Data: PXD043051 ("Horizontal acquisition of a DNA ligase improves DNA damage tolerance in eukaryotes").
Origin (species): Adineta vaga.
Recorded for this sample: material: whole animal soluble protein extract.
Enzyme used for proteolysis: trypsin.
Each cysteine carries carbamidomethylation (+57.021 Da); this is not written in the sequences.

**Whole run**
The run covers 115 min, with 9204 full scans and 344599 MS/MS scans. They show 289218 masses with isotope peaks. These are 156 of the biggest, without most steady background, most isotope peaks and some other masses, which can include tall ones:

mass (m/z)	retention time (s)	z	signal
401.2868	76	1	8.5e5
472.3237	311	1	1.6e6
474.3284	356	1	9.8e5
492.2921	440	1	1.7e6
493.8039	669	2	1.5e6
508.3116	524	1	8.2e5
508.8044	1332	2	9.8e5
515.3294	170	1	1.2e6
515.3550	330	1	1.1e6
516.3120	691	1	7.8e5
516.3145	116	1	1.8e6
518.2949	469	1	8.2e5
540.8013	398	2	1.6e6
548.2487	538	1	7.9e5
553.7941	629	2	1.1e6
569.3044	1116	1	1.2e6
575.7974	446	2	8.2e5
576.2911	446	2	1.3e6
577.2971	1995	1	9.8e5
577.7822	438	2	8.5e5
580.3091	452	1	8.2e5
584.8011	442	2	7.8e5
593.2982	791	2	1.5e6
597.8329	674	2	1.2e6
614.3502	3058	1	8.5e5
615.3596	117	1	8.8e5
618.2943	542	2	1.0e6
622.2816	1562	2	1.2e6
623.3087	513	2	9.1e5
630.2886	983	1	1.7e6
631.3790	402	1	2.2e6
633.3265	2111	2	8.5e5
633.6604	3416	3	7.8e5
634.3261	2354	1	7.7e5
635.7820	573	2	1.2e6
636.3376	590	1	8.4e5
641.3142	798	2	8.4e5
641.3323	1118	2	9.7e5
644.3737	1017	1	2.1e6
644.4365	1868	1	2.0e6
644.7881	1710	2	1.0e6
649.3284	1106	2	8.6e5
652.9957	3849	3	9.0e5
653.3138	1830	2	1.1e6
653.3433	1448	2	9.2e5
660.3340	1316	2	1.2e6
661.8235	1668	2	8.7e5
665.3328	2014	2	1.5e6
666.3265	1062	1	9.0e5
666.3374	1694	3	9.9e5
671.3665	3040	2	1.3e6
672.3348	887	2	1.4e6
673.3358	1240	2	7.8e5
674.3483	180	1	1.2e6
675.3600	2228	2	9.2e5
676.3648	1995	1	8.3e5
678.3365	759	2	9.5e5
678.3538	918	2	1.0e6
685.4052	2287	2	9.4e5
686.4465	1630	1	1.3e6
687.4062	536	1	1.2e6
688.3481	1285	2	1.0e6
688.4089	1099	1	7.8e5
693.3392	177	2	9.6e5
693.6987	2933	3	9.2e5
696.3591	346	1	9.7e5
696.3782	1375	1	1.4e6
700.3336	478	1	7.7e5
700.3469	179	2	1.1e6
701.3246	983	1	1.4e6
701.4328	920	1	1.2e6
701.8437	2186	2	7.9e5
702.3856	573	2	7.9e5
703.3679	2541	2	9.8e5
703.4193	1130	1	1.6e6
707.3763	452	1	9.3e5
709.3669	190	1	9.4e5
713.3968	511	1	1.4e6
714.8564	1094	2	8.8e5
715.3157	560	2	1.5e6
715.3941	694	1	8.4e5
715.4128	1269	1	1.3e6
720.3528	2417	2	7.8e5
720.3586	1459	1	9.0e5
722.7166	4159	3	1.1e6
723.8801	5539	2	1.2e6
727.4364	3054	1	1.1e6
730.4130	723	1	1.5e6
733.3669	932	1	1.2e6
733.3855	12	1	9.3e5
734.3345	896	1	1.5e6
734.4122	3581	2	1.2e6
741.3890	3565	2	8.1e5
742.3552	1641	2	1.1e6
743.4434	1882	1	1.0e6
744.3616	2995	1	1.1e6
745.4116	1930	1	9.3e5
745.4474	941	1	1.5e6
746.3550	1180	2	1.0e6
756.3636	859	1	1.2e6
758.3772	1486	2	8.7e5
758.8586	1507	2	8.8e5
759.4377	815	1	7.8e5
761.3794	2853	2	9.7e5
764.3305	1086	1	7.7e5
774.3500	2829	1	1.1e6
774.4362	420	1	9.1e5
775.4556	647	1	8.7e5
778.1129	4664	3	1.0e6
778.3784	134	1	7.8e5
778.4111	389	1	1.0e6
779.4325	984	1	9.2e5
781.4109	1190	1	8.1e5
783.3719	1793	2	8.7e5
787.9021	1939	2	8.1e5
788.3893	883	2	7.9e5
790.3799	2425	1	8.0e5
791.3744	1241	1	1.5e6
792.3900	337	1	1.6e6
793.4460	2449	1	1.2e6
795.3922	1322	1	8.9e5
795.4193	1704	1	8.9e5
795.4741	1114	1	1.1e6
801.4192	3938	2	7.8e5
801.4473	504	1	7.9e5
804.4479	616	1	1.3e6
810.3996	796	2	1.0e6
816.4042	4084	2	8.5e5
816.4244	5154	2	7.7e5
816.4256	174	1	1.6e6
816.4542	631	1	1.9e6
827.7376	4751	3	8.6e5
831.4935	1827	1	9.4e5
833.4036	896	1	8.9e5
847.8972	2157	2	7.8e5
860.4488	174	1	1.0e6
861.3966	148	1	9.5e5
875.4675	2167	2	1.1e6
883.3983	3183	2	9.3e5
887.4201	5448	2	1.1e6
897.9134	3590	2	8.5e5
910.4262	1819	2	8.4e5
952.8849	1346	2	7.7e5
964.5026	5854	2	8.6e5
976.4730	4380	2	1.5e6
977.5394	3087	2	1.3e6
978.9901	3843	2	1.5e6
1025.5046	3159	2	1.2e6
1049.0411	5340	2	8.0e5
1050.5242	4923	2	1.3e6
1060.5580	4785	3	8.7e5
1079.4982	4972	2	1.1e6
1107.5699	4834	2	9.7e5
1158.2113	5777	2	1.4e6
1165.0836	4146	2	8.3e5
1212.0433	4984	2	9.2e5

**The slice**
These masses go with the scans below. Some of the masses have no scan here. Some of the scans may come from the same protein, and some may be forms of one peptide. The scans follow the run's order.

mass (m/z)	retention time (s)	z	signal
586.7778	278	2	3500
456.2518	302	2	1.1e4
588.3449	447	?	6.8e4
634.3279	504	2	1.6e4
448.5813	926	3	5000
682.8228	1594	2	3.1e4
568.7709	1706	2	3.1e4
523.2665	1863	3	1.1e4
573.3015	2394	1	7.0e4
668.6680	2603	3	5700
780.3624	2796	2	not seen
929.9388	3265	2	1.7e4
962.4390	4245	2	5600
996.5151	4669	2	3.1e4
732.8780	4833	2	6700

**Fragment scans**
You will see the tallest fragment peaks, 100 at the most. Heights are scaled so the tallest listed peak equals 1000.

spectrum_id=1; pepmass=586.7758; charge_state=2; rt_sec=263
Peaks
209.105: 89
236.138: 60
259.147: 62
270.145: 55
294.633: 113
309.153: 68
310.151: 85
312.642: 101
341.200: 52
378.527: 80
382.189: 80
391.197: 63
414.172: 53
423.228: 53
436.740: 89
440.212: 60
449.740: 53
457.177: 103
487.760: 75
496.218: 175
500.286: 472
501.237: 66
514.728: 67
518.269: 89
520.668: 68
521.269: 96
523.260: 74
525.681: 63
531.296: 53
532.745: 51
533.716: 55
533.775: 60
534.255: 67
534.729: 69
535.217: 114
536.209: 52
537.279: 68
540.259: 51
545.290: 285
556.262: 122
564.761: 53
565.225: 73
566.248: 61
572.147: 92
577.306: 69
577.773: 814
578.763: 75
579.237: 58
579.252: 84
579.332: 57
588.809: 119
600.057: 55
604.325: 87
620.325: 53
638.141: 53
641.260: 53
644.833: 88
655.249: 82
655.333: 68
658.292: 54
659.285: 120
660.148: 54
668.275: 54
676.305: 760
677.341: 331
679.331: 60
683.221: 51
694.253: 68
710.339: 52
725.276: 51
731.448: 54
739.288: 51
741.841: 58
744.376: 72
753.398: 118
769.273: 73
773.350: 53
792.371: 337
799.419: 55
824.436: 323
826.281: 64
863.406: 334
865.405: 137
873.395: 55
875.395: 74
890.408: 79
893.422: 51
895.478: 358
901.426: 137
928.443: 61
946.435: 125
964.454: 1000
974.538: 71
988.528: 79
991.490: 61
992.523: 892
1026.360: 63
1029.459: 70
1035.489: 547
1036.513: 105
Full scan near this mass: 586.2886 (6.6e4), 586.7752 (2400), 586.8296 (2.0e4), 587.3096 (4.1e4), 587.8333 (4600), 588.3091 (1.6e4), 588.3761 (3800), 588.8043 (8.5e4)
Hits:
1) HATAN(deam)GCSVVR (0.99)
From: a variant or close relative of Methionine aminopeptidase (IZO911_LOCUS37063, A0A818KLT4, Adineta steineri)
Ions assigned: b2 at 209.105; b3 at 310.151; b5 at 496.218; b6-H2O at 535.217; b6-NH3 at 536.209; parent-H2O^2+ at 577.773; y5 at 620.325; y6 at 677.341; y7 at 792.371; y8 at 863.406; y9-H2O at 946.435; y9 at 964.454; y10 at 1035.489

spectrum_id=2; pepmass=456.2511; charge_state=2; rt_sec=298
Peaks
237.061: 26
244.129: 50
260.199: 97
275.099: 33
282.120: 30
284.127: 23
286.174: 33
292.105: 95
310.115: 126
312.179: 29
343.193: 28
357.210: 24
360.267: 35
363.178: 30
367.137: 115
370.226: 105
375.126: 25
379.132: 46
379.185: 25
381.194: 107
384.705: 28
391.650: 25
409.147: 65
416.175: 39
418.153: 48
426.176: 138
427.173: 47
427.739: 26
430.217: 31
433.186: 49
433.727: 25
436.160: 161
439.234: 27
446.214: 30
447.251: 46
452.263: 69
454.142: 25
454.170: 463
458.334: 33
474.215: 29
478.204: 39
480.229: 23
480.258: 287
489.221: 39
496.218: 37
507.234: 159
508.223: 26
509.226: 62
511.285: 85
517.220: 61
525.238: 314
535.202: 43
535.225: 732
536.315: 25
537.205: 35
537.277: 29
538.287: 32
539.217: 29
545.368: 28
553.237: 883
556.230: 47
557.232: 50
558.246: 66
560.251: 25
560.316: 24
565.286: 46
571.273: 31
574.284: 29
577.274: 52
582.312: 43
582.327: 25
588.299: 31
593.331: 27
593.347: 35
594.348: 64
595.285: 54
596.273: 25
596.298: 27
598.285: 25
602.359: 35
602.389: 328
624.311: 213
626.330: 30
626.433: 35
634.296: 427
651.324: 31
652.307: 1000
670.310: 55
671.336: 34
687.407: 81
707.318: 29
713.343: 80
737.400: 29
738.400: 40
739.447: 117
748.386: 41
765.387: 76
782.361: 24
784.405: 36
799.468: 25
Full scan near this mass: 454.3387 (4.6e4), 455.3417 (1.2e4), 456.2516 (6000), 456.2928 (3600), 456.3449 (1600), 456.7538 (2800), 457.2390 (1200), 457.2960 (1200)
Hits:
1) GDHGSVVIK (0.99)
From: SUN domain-containing protein (EDS130_LOCUS29730, A0A815CIV3, Adineta ricciae)
Ions assigned: internal-GSV at 244.129; y2 at 260.199; a3 at 282.120; internal-SVV at 286.174; b3-H2O at 292.105; b3 at 310.115; b4 at 367.137; y7^2+ at 370.226; a5 at 426.176; y8^2+ at 427.739; b5-H2O at 436.160; parent-H2O^2+ at 447.251; b5 at 454.170; y4 at 458.334; a6 at 525.238; b6-H2O at 535.225; y5 at 545.368; b6 at 553.237; y6 at 602.389; a7 at 624.311; b7-H2O at 634.296; b7 at 652.307; a8 at 737.400; y7 at 739.447; b8 at 765.387

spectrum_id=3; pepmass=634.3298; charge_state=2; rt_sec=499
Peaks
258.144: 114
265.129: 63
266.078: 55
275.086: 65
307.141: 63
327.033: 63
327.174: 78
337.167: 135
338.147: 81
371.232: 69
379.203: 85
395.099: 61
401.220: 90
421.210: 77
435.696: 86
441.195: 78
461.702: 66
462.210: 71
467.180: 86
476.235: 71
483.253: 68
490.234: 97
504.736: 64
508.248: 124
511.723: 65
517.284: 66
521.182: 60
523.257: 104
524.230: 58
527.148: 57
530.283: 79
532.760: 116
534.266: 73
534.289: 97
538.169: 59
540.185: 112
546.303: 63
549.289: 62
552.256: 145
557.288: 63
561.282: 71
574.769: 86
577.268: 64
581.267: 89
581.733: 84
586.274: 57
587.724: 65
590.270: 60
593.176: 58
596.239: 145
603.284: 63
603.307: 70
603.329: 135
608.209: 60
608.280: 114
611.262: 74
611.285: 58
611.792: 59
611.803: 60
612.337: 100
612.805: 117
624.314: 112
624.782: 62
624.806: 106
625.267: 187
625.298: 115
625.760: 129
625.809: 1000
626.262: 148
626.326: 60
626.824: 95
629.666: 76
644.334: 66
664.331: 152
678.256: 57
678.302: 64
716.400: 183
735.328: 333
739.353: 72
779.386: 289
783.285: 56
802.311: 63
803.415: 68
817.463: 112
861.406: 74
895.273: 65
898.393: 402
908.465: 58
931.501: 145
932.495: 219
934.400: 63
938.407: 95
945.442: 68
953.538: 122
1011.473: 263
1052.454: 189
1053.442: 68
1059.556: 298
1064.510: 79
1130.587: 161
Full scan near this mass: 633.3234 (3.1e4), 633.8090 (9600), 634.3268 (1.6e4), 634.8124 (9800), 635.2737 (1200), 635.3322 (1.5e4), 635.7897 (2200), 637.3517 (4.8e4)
Hits:
1) HAQNTLGSGNLR (0.99)
From: Uncharacterized protein (EDS130_LOCUS29514, A0A815C4F2, Adineta ricciae)
Ions assigned: internal-LGS at 258.144; b3 at 337.167; y10^2+ at 530.283; y5 at 546.303; b5 at 552.256; y11-NH3^2+ at 557.288; y6 at 603.329; parent-NH3^2+ at 625.809; y7 at 716.400; y8 at 817.463; y9 at 931.501; y10 at 1059.556; y11 at 1130.587

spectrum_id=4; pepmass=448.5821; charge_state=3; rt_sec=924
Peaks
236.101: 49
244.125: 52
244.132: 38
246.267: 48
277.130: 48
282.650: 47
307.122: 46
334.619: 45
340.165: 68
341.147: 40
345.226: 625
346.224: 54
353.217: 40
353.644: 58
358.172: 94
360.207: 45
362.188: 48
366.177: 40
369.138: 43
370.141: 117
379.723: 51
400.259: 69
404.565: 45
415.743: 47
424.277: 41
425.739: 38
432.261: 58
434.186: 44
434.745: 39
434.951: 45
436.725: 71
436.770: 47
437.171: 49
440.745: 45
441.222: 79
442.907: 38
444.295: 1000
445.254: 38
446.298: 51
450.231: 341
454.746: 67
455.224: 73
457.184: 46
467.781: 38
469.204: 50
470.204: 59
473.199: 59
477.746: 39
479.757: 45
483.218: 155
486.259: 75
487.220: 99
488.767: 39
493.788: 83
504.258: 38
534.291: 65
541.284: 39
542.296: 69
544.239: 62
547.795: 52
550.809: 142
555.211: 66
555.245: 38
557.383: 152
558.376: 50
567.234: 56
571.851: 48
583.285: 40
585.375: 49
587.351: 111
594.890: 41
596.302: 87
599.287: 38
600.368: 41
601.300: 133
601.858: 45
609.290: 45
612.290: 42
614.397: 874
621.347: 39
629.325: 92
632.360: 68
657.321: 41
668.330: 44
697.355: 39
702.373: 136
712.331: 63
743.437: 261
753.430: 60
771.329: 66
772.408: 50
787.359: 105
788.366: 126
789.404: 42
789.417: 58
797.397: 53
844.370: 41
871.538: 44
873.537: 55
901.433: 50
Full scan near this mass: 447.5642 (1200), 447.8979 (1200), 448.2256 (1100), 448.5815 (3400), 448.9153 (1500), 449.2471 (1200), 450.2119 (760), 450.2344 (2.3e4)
Hits:
1) DKNDKEGIVLGR (0.50)
2) DKNDKEGIVIGR (0.50)
I/L variants: identical fragment masses.
From: SUN domain-containing protein (EDS130_LOCUS29730, A0A815CIV3, Adineta ricciae)
Ions assigned for the leading candidate: b2 at 244.132; b3-H2O at 340.165; b3-NH3 at 341.147; y3 at 345.226; b3 at 358.172; parent-NH3^3+ at 442.907; y4 at 444.295; b4 at 473.199; internal-NDKE at 487.220; y9^2+ at 493.788; y10-NH3^2+ at 542.296; b10-H2O^2+ at 547.795; y10^2+ at 550.809; y5 at 557.383; b5-H2O at 583.285; b5 at 601.300; y6 at 614.397; b6-H2O at 712.331; y7 at 743.437; b7 at 787.359; y8 at 871.538

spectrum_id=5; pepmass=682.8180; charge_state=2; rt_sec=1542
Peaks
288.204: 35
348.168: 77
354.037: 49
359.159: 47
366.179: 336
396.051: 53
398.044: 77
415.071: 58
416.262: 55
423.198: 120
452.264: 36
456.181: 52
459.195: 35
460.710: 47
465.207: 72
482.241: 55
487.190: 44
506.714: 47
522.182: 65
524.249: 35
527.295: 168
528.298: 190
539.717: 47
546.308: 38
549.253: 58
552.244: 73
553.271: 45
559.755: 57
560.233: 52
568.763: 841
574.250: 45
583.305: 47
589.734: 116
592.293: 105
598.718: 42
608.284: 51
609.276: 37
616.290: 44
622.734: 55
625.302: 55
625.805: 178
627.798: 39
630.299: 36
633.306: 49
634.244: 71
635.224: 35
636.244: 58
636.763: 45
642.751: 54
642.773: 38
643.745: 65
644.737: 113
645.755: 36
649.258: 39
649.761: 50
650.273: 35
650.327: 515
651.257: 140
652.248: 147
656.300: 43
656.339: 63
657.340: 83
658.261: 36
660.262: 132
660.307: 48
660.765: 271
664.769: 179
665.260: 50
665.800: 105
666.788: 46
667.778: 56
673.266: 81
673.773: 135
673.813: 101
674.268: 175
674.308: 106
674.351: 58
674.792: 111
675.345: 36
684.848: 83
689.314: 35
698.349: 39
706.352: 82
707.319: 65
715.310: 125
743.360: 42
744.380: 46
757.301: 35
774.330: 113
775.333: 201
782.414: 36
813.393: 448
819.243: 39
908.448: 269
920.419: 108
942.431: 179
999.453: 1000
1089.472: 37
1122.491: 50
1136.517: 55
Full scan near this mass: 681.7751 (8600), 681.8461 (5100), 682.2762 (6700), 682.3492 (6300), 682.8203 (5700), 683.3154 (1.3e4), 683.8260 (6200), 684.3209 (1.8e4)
Hits: no confident match

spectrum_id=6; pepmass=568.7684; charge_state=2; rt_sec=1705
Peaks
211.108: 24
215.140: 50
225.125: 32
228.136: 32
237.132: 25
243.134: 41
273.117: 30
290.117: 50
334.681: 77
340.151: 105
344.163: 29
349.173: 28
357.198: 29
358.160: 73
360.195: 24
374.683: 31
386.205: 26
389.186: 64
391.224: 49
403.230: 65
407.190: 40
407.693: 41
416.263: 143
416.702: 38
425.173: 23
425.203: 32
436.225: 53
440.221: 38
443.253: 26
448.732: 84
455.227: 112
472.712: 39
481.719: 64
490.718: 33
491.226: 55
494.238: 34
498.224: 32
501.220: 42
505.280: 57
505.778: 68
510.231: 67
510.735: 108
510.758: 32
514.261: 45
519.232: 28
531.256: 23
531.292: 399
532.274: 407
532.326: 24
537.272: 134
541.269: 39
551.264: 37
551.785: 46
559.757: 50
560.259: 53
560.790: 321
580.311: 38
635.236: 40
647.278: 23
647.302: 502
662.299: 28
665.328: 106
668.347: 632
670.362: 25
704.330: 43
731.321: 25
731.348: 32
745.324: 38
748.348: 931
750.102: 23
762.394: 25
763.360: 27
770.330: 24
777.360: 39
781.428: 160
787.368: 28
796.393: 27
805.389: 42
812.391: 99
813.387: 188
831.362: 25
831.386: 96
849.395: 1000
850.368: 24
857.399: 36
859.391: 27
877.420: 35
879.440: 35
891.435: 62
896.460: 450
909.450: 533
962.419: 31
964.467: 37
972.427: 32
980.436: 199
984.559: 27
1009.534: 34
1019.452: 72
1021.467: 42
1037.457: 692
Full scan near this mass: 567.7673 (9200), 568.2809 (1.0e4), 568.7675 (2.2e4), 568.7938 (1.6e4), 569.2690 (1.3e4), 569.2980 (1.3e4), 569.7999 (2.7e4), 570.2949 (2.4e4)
Hits:
1) VGMTTDEIDR (0.99)
From: Methionine aminopeptidase (IZO911_LOCUS37063, A0A818KLT4, Adineta steineri)
Ions assigned: internal-EI-CO at 215.140; internal-EI-H2O at 225.125; internal-EI at 243.134; y2-NH3 at 273.117; internal-GMT at 290.117; internal-DEI-H2O at 340.151; internal-DEI at 358.160; y6^2+ at 374.683; y3-NH3 at 386.205; b4 at 389.186; y3 at 403.230; y7^2+ at 425.203; y8-H2O^2+ at 481.719; y8^2+ at 490.718; y9-H2O^2+ at 510.231; y4-H2O at 514.261; y9^2+ at 519.232; y4 at 532.274; parent-H2O^2+ at 559.757; parent-NH3^2+ at 560.259; y5 at 647.302; y6-NH3 at 731.321; y6 at 748.348; y7-H2O at 831.386; y7 at 849.395; b9 at 962.419; y8 at 980.436; y9-H2O at 1019.452; y9 at 1037.457

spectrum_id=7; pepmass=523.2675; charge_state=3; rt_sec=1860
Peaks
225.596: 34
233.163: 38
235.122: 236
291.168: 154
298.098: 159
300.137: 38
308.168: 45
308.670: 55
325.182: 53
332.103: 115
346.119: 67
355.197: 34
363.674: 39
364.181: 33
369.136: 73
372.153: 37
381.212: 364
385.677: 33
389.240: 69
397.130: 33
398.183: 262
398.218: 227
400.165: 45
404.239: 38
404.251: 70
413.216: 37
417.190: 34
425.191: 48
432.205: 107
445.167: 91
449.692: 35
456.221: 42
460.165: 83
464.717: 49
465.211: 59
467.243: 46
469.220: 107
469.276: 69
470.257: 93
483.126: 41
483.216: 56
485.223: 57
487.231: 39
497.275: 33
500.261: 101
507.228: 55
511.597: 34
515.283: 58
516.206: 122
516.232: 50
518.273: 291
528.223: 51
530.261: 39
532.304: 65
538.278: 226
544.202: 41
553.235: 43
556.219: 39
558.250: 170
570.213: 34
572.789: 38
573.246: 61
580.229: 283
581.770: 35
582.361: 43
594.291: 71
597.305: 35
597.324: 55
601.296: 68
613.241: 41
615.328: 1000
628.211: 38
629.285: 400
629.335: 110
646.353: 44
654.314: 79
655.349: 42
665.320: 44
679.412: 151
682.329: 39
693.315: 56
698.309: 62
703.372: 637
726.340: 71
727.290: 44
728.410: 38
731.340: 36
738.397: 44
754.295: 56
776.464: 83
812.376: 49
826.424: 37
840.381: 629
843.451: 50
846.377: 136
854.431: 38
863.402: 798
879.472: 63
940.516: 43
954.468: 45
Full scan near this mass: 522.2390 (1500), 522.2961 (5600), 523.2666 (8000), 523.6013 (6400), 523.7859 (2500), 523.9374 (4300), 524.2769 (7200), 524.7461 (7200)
Hits:
1) LFHCAPNIPHYAK (0.99)
From: Methionine aminopeptidase (IZO911_LOCUS37063, A0A818KLT4, Adineta steineri)
Ions assigned: a2 at 233.163; y5^2+ at 308.168; b6^2+ at 363.674; y3-NH3 at 364.181; internal-HCA at 369.136; y3 at 381.212; internal-PHY at 398.183; b3 at 398.218; y7-NH3^2+ at 413.216; internal-FHC at 445.167; internal-PHYA at 469.220; y8^2+ at 470.257; y4-H2O at 500.261; internal-FHCA at 516.206; y4 at 518.273; b4 at 558.250; b10^2+ at 594.291; a5 at 601.296; y5 at 615.328; b5 at 629.285; y11^2+ at 654.314; b6 at 726.340; y6 at 728.410; b7 at 840.381

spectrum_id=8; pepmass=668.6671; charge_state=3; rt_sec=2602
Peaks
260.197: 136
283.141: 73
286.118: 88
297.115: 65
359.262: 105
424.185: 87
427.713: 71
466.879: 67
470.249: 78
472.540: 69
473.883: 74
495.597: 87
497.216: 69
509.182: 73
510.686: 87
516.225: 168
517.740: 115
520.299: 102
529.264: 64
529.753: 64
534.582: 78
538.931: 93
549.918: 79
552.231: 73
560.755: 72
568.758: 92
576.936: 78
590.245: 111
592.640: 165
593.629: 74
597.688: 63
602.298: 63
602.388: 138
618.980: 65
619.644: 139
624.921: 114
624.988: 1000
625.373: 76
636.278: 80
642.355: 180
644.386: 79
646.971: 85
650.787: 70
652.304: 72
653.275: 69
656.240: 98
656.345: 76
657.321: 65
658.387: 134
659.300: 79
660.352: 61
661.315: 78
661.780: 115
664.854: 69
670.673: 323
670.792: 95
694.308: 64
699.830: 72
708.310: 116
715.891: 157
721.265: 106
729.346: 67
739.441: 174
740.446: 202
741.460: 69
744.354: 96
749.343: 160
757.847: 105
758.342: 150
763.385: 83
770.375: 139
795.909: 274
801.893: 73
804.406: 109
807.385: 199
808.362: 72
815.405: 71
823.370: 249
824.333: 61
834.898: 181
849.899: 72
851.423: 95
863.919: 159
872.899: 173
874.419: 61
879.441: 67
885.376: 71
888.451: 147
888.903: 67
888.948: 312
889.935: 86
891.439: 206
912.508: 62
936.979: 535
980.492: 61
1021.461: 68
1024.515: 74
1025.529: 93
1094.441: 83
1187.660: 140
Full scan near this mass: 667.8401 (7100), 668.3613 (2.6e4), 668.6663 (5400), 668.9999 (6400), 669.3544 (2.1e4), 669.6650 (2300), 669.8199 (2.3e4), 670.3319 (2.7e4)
Compared with scan 2, this peptide measures about 1092.49 Da heavier. Recurring here: that scan's y2, y6 and y7.
Hits:
1) MPGQCFPFKGDHGSVVIK (0.99)
From: SUN domain-containing protein (EDS130_LOCUS29730, A0A815CIV3, Adineta ricciae)
Ions assigned: y2 at 260.197; internal-PGQ at 283.141; b3 at 286.118; y3 at 359.262; y10^2+ at 520.299; y6 at 602.388; y17^3+ at 624.988; y12^2+ at 642.355; y13^2+ at 715.891; b6 at 721.265; y7 at 739.441; y14^2+ at 795.909; b15^2+ at 823.370; y15-NH3^2+ at 851.423; b16^2+ at 872.899; y16-H2O^2+ at 879.441; y16^2+ at 888.451; y16^2+ isotope at 888.948; y17^2+ at 936.979

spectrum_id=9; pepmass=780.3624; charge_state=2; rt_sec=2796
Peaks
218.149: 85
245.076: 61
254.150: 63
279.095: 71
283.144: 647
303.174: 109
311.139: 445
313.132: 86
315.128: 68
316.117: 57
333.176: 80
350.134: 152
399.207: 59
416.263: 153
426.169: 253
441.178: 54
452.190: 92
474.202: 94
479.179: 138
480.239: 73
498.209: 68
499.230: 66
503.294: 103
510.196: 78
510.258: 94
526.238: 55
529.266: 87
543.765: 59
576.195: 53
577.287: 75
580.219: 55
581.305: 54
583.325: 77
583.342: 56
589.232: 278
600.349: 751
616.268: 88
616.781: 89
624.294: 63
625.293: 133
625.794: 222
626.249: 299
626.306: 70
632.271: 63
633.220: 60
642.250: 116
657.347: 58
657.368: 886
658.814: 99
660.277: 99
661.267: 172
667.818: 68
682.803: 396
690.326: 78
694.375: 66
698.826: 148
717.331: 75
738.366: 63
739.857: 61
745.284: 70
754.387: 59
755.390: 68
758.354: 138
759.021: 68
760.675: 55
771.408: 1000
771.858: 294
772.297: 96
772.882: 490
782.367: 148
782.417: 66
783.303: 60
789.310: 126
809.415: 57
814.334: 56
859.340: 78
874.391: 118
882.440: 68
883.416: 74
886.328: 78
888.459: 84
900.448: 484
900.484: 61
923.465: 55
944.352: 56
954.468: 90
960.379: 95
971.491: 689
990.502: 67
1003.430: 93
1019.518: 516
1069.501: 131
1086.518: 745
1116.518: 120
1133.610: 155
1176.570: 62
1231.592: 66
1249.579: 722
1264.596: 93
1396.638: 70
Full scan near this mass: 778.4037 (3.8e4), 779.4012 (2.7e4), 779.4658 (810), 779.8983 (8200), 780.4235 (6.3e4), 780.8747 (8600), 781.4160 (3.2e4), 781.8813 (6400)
Hits:
1) YFYDAENGPSLQR (0.99)
From: SUN domain-containing protein (EDS130_LOCUS29730, A0A815CIV3, Adineta ricciae)
Ions assigned: internal-YD at 279.095; a2 at 283.144; y2 at 303.174; b2 at 311.139; internal-AEN at 315.128; internal-DAE at 316.117; internal-YDA at 350.134; y3 at 416.263; internal-FYD at 426.169; b3 at 474.202; internal-YDAE at 479.179; y4 at 503.294; y10^2+ at 543.765; y5-NH3 at 583.325; b4 at 589.232; y5 at 600.349; y11-NH3^2+ at 616.781; y11^2+ at 625.293; a5 at 632.271; b5-H2O at 642.250; y6 at 657.368; b5 at 660.277; y12-NH3^2+ at 690.326; y12^2+ at 698.826; y7-NH3 at 754.387; y7 at 771.408; parent-NH3^2+ at 771.858; b6 at 789.310; y8-H2O at 882.440; y8-NH3 at 883.416; b7-NH3 at 886.328; y8 at 900.448; y9-NH3 at 954.468; b8 at 960.379; y9 at 971.491; y10-NH3 at 1069.501; y10 at 1086.518; y11-H2O at 1231.592; y11 at 1249.579; y12 at 1396.638

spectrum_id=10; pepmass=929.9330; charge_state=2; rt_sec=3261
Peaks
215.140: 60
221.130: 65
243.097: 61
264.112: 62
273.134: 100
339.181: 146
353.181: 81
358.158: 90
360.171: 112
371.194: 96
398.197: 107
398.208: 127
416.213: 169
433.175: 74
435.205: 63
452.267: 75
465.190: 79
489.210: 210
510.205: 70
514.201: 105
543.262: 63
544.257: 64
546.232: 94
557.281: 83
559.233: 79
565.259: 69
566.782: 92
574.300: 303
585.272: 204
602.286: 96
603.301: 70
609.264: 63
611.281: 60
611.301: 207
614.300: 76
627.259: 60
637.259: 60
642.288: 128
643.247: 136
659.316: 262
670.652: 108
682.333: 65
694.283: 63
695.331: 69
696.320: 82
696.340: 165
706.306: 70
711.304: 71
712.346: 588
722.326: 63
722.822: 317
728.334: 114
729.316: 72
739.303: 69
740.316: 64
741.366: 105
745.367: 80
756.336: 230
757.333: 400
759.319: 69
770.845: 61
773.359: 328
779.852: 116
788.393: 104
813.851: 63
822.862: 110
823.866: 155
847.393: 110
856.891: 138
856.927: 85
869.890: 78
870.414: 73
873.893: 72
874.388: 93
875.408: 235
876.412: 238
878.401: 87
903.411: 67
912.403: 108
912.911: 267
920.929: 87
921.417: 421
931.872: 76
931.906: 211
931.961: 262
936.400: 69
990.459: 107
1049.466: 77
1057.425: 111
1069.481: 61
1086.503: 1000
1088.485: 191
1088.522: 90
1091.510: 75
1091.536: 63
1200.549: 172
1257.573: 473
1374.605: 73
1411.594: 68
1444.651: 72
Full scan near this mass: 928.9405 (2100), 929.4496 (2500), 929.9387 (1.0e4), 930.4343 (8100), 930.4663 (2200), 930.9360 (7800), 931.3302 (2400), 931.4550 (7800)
Hits:
1) ITSNWGNPNYTCLYR (0.99)
From: SUN domain-containing protein (EDS130_LOCUS29730, A0A815CIV3, Adineta ricciae)
Ions assigned: b2 at 215.140; b4-H2O at 398.208; b4 at 416.213; internal-TSNW at 489.210; a5 at 574.300; b5-NH3 at 585.272; b5 at 602.286; y4 at 611.301; b6-NH3 at 642.288; b6 at 659.316; y5-NH3 at 695.331; y5 at 712.346; y11^2+ at 722.326; a7 at 745.367; b7-NH3 at 756.336; y12-NH3^2+ at 770.845; b7 at 773.359; y13-H2O^2+ at 813.851; y13^2+ at 822.862; b8 at 870.414; y6 at 875.408; y6 isotope at 876.412; parent-H2O^2+ at 920.929; parent-NH3^2+ at 921.417; y8-NH3 at 1069.481; y8 at 1086.503; y9 at 1200.549; y10 at 1257.573

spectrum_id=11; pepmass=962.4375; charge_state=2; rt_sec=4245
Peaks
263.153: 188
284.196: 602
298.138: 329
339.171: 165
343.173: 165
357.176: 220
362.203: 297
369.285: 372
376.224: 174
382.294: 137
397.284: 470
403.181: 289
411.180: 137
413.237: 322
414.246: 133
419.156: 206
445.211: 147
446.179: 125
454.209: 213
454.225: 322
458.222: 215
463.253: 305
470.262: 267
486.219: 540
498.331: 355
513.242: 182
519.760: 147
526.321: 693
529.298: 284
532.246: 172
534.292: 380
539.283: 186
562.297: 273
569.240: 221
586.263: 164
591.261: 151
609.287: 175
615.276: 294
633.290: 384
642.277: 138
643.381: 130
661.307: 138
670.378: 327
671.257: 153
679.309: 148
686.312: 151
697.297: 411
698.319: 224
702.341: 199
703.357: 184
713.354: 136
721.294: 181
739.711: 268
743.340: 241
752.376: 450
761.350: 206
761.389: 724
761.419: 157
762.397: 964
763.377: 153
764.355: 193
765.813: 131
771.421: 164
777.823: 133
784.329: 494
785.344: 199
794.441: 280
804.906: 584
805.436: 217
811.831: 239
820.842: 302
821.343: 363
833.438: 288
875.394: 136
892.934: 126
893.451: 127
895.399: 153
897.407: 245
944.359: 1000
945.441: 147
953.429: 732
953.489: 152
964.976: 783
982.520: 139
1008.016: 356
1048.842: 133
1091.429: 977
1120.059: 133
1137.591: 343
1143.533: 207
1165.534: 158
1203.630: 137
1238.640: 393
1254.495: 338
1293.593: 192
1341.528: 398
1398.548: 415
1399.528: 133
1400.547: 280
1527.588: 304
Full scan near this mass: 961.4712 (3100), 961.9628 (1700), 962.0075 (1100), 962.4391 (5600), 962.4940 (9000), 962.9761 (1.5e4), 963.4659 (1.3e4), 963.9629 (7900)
Hits:
1) LGILEGSYFCSQDCFK (0.99)
From: Methionine aminopeptidase (IZO911_LOCUS37063, A0A818KLT4, Adineta steineri)
Ions assigned: b3 at 284.196; a4 at 369.285; b4 at 397.284; internal-GILE at 413.237; y3 at 454.209; a5 at 498.331; b5 at 526.321; y4 at 569.240; b7 at 670.378; y10^2+ at 671.257; y5 at 697.297; y6 at 784.329; y13-H2O^2+ at 811.831; y13^2+ at 820.842; y13^2+ isotope at 821.343; b8 at 833.438; y7 at 944.359; parent-H2O^2+ at 953.429; y8 at 1091.429; y9 at 1254.495; y10 at 1341.528; y11 at 1398.548; y12 at 1527.588
Probably mixed in: ESVSPWTGASQFLATTNK (2+, m/z 962.48): y3 at 362.203; b4 at 403.181; y4 at 463.253; y5 at 534.292; b6 at 686.312; y7 at 794.441; y11 at 1137.591; y12 at 1238.640

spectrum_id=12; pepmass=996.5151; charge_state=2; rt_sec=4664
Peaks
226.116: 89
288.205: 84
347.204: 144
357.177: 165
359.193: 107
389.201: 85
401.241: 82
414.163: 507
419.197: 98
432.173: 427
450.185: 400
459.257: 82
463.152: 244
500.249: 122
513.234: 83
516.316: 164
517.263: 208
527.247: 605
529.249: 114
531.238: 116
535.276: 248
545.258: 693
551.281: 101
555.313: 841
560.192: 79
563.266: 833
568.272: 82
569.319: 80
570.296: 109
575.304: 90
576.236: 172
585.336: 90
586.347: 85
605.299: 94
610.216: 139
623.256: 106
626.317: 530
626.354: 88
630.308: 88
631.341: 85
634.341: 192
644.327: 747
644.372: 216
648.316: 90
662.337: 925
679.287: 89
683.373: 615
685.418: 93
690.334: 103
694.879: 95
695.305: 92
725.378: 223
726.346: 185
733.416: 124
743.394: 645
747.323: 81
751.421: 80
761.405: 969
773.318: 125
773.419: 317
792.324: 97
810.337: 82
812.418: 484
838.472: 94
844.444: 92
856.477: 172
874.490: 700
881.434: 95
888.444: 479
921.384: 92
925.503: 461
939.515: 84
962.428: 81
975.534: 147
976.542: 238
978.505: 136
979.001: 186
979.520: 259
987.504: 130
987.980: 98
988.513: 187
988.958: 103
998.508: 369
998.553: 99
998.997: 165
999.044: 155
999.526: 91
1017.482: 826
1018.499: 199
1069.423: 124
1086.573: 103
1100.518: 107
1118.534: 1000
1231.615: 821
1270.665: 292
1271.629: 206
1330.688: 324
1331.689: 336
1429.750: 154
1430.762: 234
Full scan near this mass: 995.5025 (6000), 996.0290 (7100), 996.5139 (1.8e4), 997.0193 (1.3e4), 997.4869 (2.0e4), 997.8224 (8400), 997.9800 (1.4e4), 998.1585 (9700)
Hits:
1) SSSSTIVVLTDEEQDILR (0.95)
From: Methionine aminopeptidase (IZO911_LOCUS37063, A0A818KLT4, Adineta steineri)
Ions assigned: y2 at 288.205; internal-QDI at 357.177; internal-SSTI at 389.201; internal-STIV at 401.241; b5-H2O at 432.173; b5 at 450.185; y4 at 516.316; a6 at 535.276; b6-H2O at 545.258; b6 at 563.266; y5-H2O at 626.354; a7 at 634.341; b7-H2O at 644.327; y5 at 644.372; b7 at 662.337; b8-H2O at 743.394; b8 at 761.405; y6 at 773.419; b9-H2O at 856.477; b9 at 874.490; b10 at 975.534; parent-H2O^2+ at 987.504; y8 at 1017.482; y9-H2O at 1100.518; y9 at 1118.534; y10 at 1231.615; y11 at 1330.688; y11 isotope at 1331.689; y12 at 1429.750; y12 isotope at 1430.762

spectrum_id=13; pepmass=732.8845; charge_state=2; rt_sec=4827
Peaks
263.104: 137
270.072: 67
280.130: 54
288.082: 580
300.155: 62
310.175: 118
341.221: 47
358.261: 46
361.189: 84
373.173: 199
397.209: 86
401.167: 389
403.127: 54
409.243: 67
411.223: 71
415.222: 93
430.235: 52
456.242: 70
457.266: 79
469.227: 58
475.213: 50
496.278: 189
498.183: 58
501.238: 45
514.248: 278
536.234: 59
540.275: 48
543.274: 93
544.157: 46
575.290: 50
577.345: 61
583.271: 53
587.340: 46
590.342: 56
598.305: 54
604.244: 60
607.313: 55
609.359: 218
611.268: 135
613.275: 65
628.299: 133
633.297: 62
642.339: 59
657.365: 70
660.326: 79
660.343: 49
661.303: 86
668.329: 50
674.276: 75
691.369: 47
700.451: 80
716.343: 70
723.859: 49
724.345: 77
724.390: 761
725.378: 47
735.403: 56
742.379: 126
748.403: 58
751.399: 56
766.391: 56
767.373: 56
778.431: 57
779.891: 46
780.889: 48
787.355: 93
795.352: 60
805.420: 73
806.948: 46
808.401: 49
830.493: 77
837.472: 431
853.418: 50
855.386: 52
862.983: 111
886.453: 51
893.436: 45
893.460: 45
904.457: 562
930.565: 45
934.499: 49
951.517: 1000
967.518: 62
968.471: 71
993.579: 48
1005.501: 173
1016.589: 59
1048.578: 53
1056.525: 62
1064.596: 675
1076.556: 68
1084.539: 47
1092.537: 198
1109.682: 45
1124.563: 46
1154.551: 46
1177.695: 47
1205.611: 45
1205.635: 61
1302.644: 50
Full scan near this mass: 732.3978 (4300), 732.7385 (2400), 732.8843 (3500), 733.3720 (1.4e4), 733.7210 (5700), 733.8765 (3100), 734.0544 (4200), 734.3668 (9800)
Hits:
1) DGDILNIDISVYK (0.99)
From: Methionine aminopeptidase (IZO911_LOCUS37063, A0A818KLT4, Adineta steineri)
Ions assigned: b3-H2O at 270.072; b3 at 288.082; y2 at 310.175; internal-ILN at 341.221; a4 at 373.173; b4 at 401.167; y3 at 409.243; internal-DISV at 415.222; internal-DILN at 456.242; y4 at 496.278; b5 at 514.248; y5 at 609.359; b6-NH3 at 611.268; b6 at 628.299; b7-NH3 at 724.345; y6 at 724.390; y7 at 837.472; y8-NH3 at 934.499; y8 at 951.517; b10 at 1056.525; y9 at 1064.596; y10 at 1177.695

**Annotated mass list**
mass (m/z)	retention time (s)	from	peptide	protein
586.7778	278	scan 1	HATAN(deam)GCSVVR	a variant or close relative of Methionine aminopeptidase (A0A818KLT4)
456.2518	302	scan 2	GDHGSVVIK	SUN domain-containing protein (A0A815CIV3)
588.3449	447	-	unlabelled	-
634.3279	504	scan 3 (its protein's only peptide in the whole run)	HAQNTLGSGNLR	Uncharacterized protein (A0A815C4F2) (rests on one peptide)
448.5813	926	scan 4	DKNDKEGIVLGR (I or L uncertain)	SUN domain-containing protein (A0A815CIV3)
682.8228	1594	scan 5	unlabelled	-
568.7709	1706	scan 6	VGMTTDEIDR	Methionine aminopeptidase (A0A818KLT4)
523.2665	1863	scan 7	LFHCAPNIPHYAK	Methionine aminopeptidase (A0A818KLT4)
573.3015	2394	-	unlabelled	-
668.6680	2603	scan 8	MPGQCFPFKGDHGSVVIK	SUN domain-containing protein (A0A815CIV3)
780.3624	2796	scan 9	YFYDAENGPSLQR	SUN domain-containing protein (A0A815CIV3)
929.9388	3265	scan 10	ITSNWGNPNYTCLYR	SUN domain-containing protein (A0A815CIV3)
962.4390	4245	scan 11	LGILEGSYFCSQDCFK	Methionine aminopeptidase (A0A818KLT4)
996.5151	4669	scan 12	SSSSTIVVLTDEEQDILR	Methionine aminopeptidase (A0A818KLT4)
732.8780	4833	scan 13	DGDILNIDISVYK	Methionine aminopeptidase (A0A818KLT4)

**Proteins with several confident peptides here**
- Scans 1, 6, 7, 11, 12 and 13: 6 peptides of Methionine aminopeptidase (IZO911_LOCUS37063, A0A818KLT4, Adineta steineri) or of its close relatives.
- Scans 2, 4, 8, 9 and 10: 5 peptides of SUN domain-containing protein (EDS130_LOCUS29730, A0A815CIV3, Adineta ricciae). These scans cover residues 497-514, 553-577 and 595-609 of its 627 residues.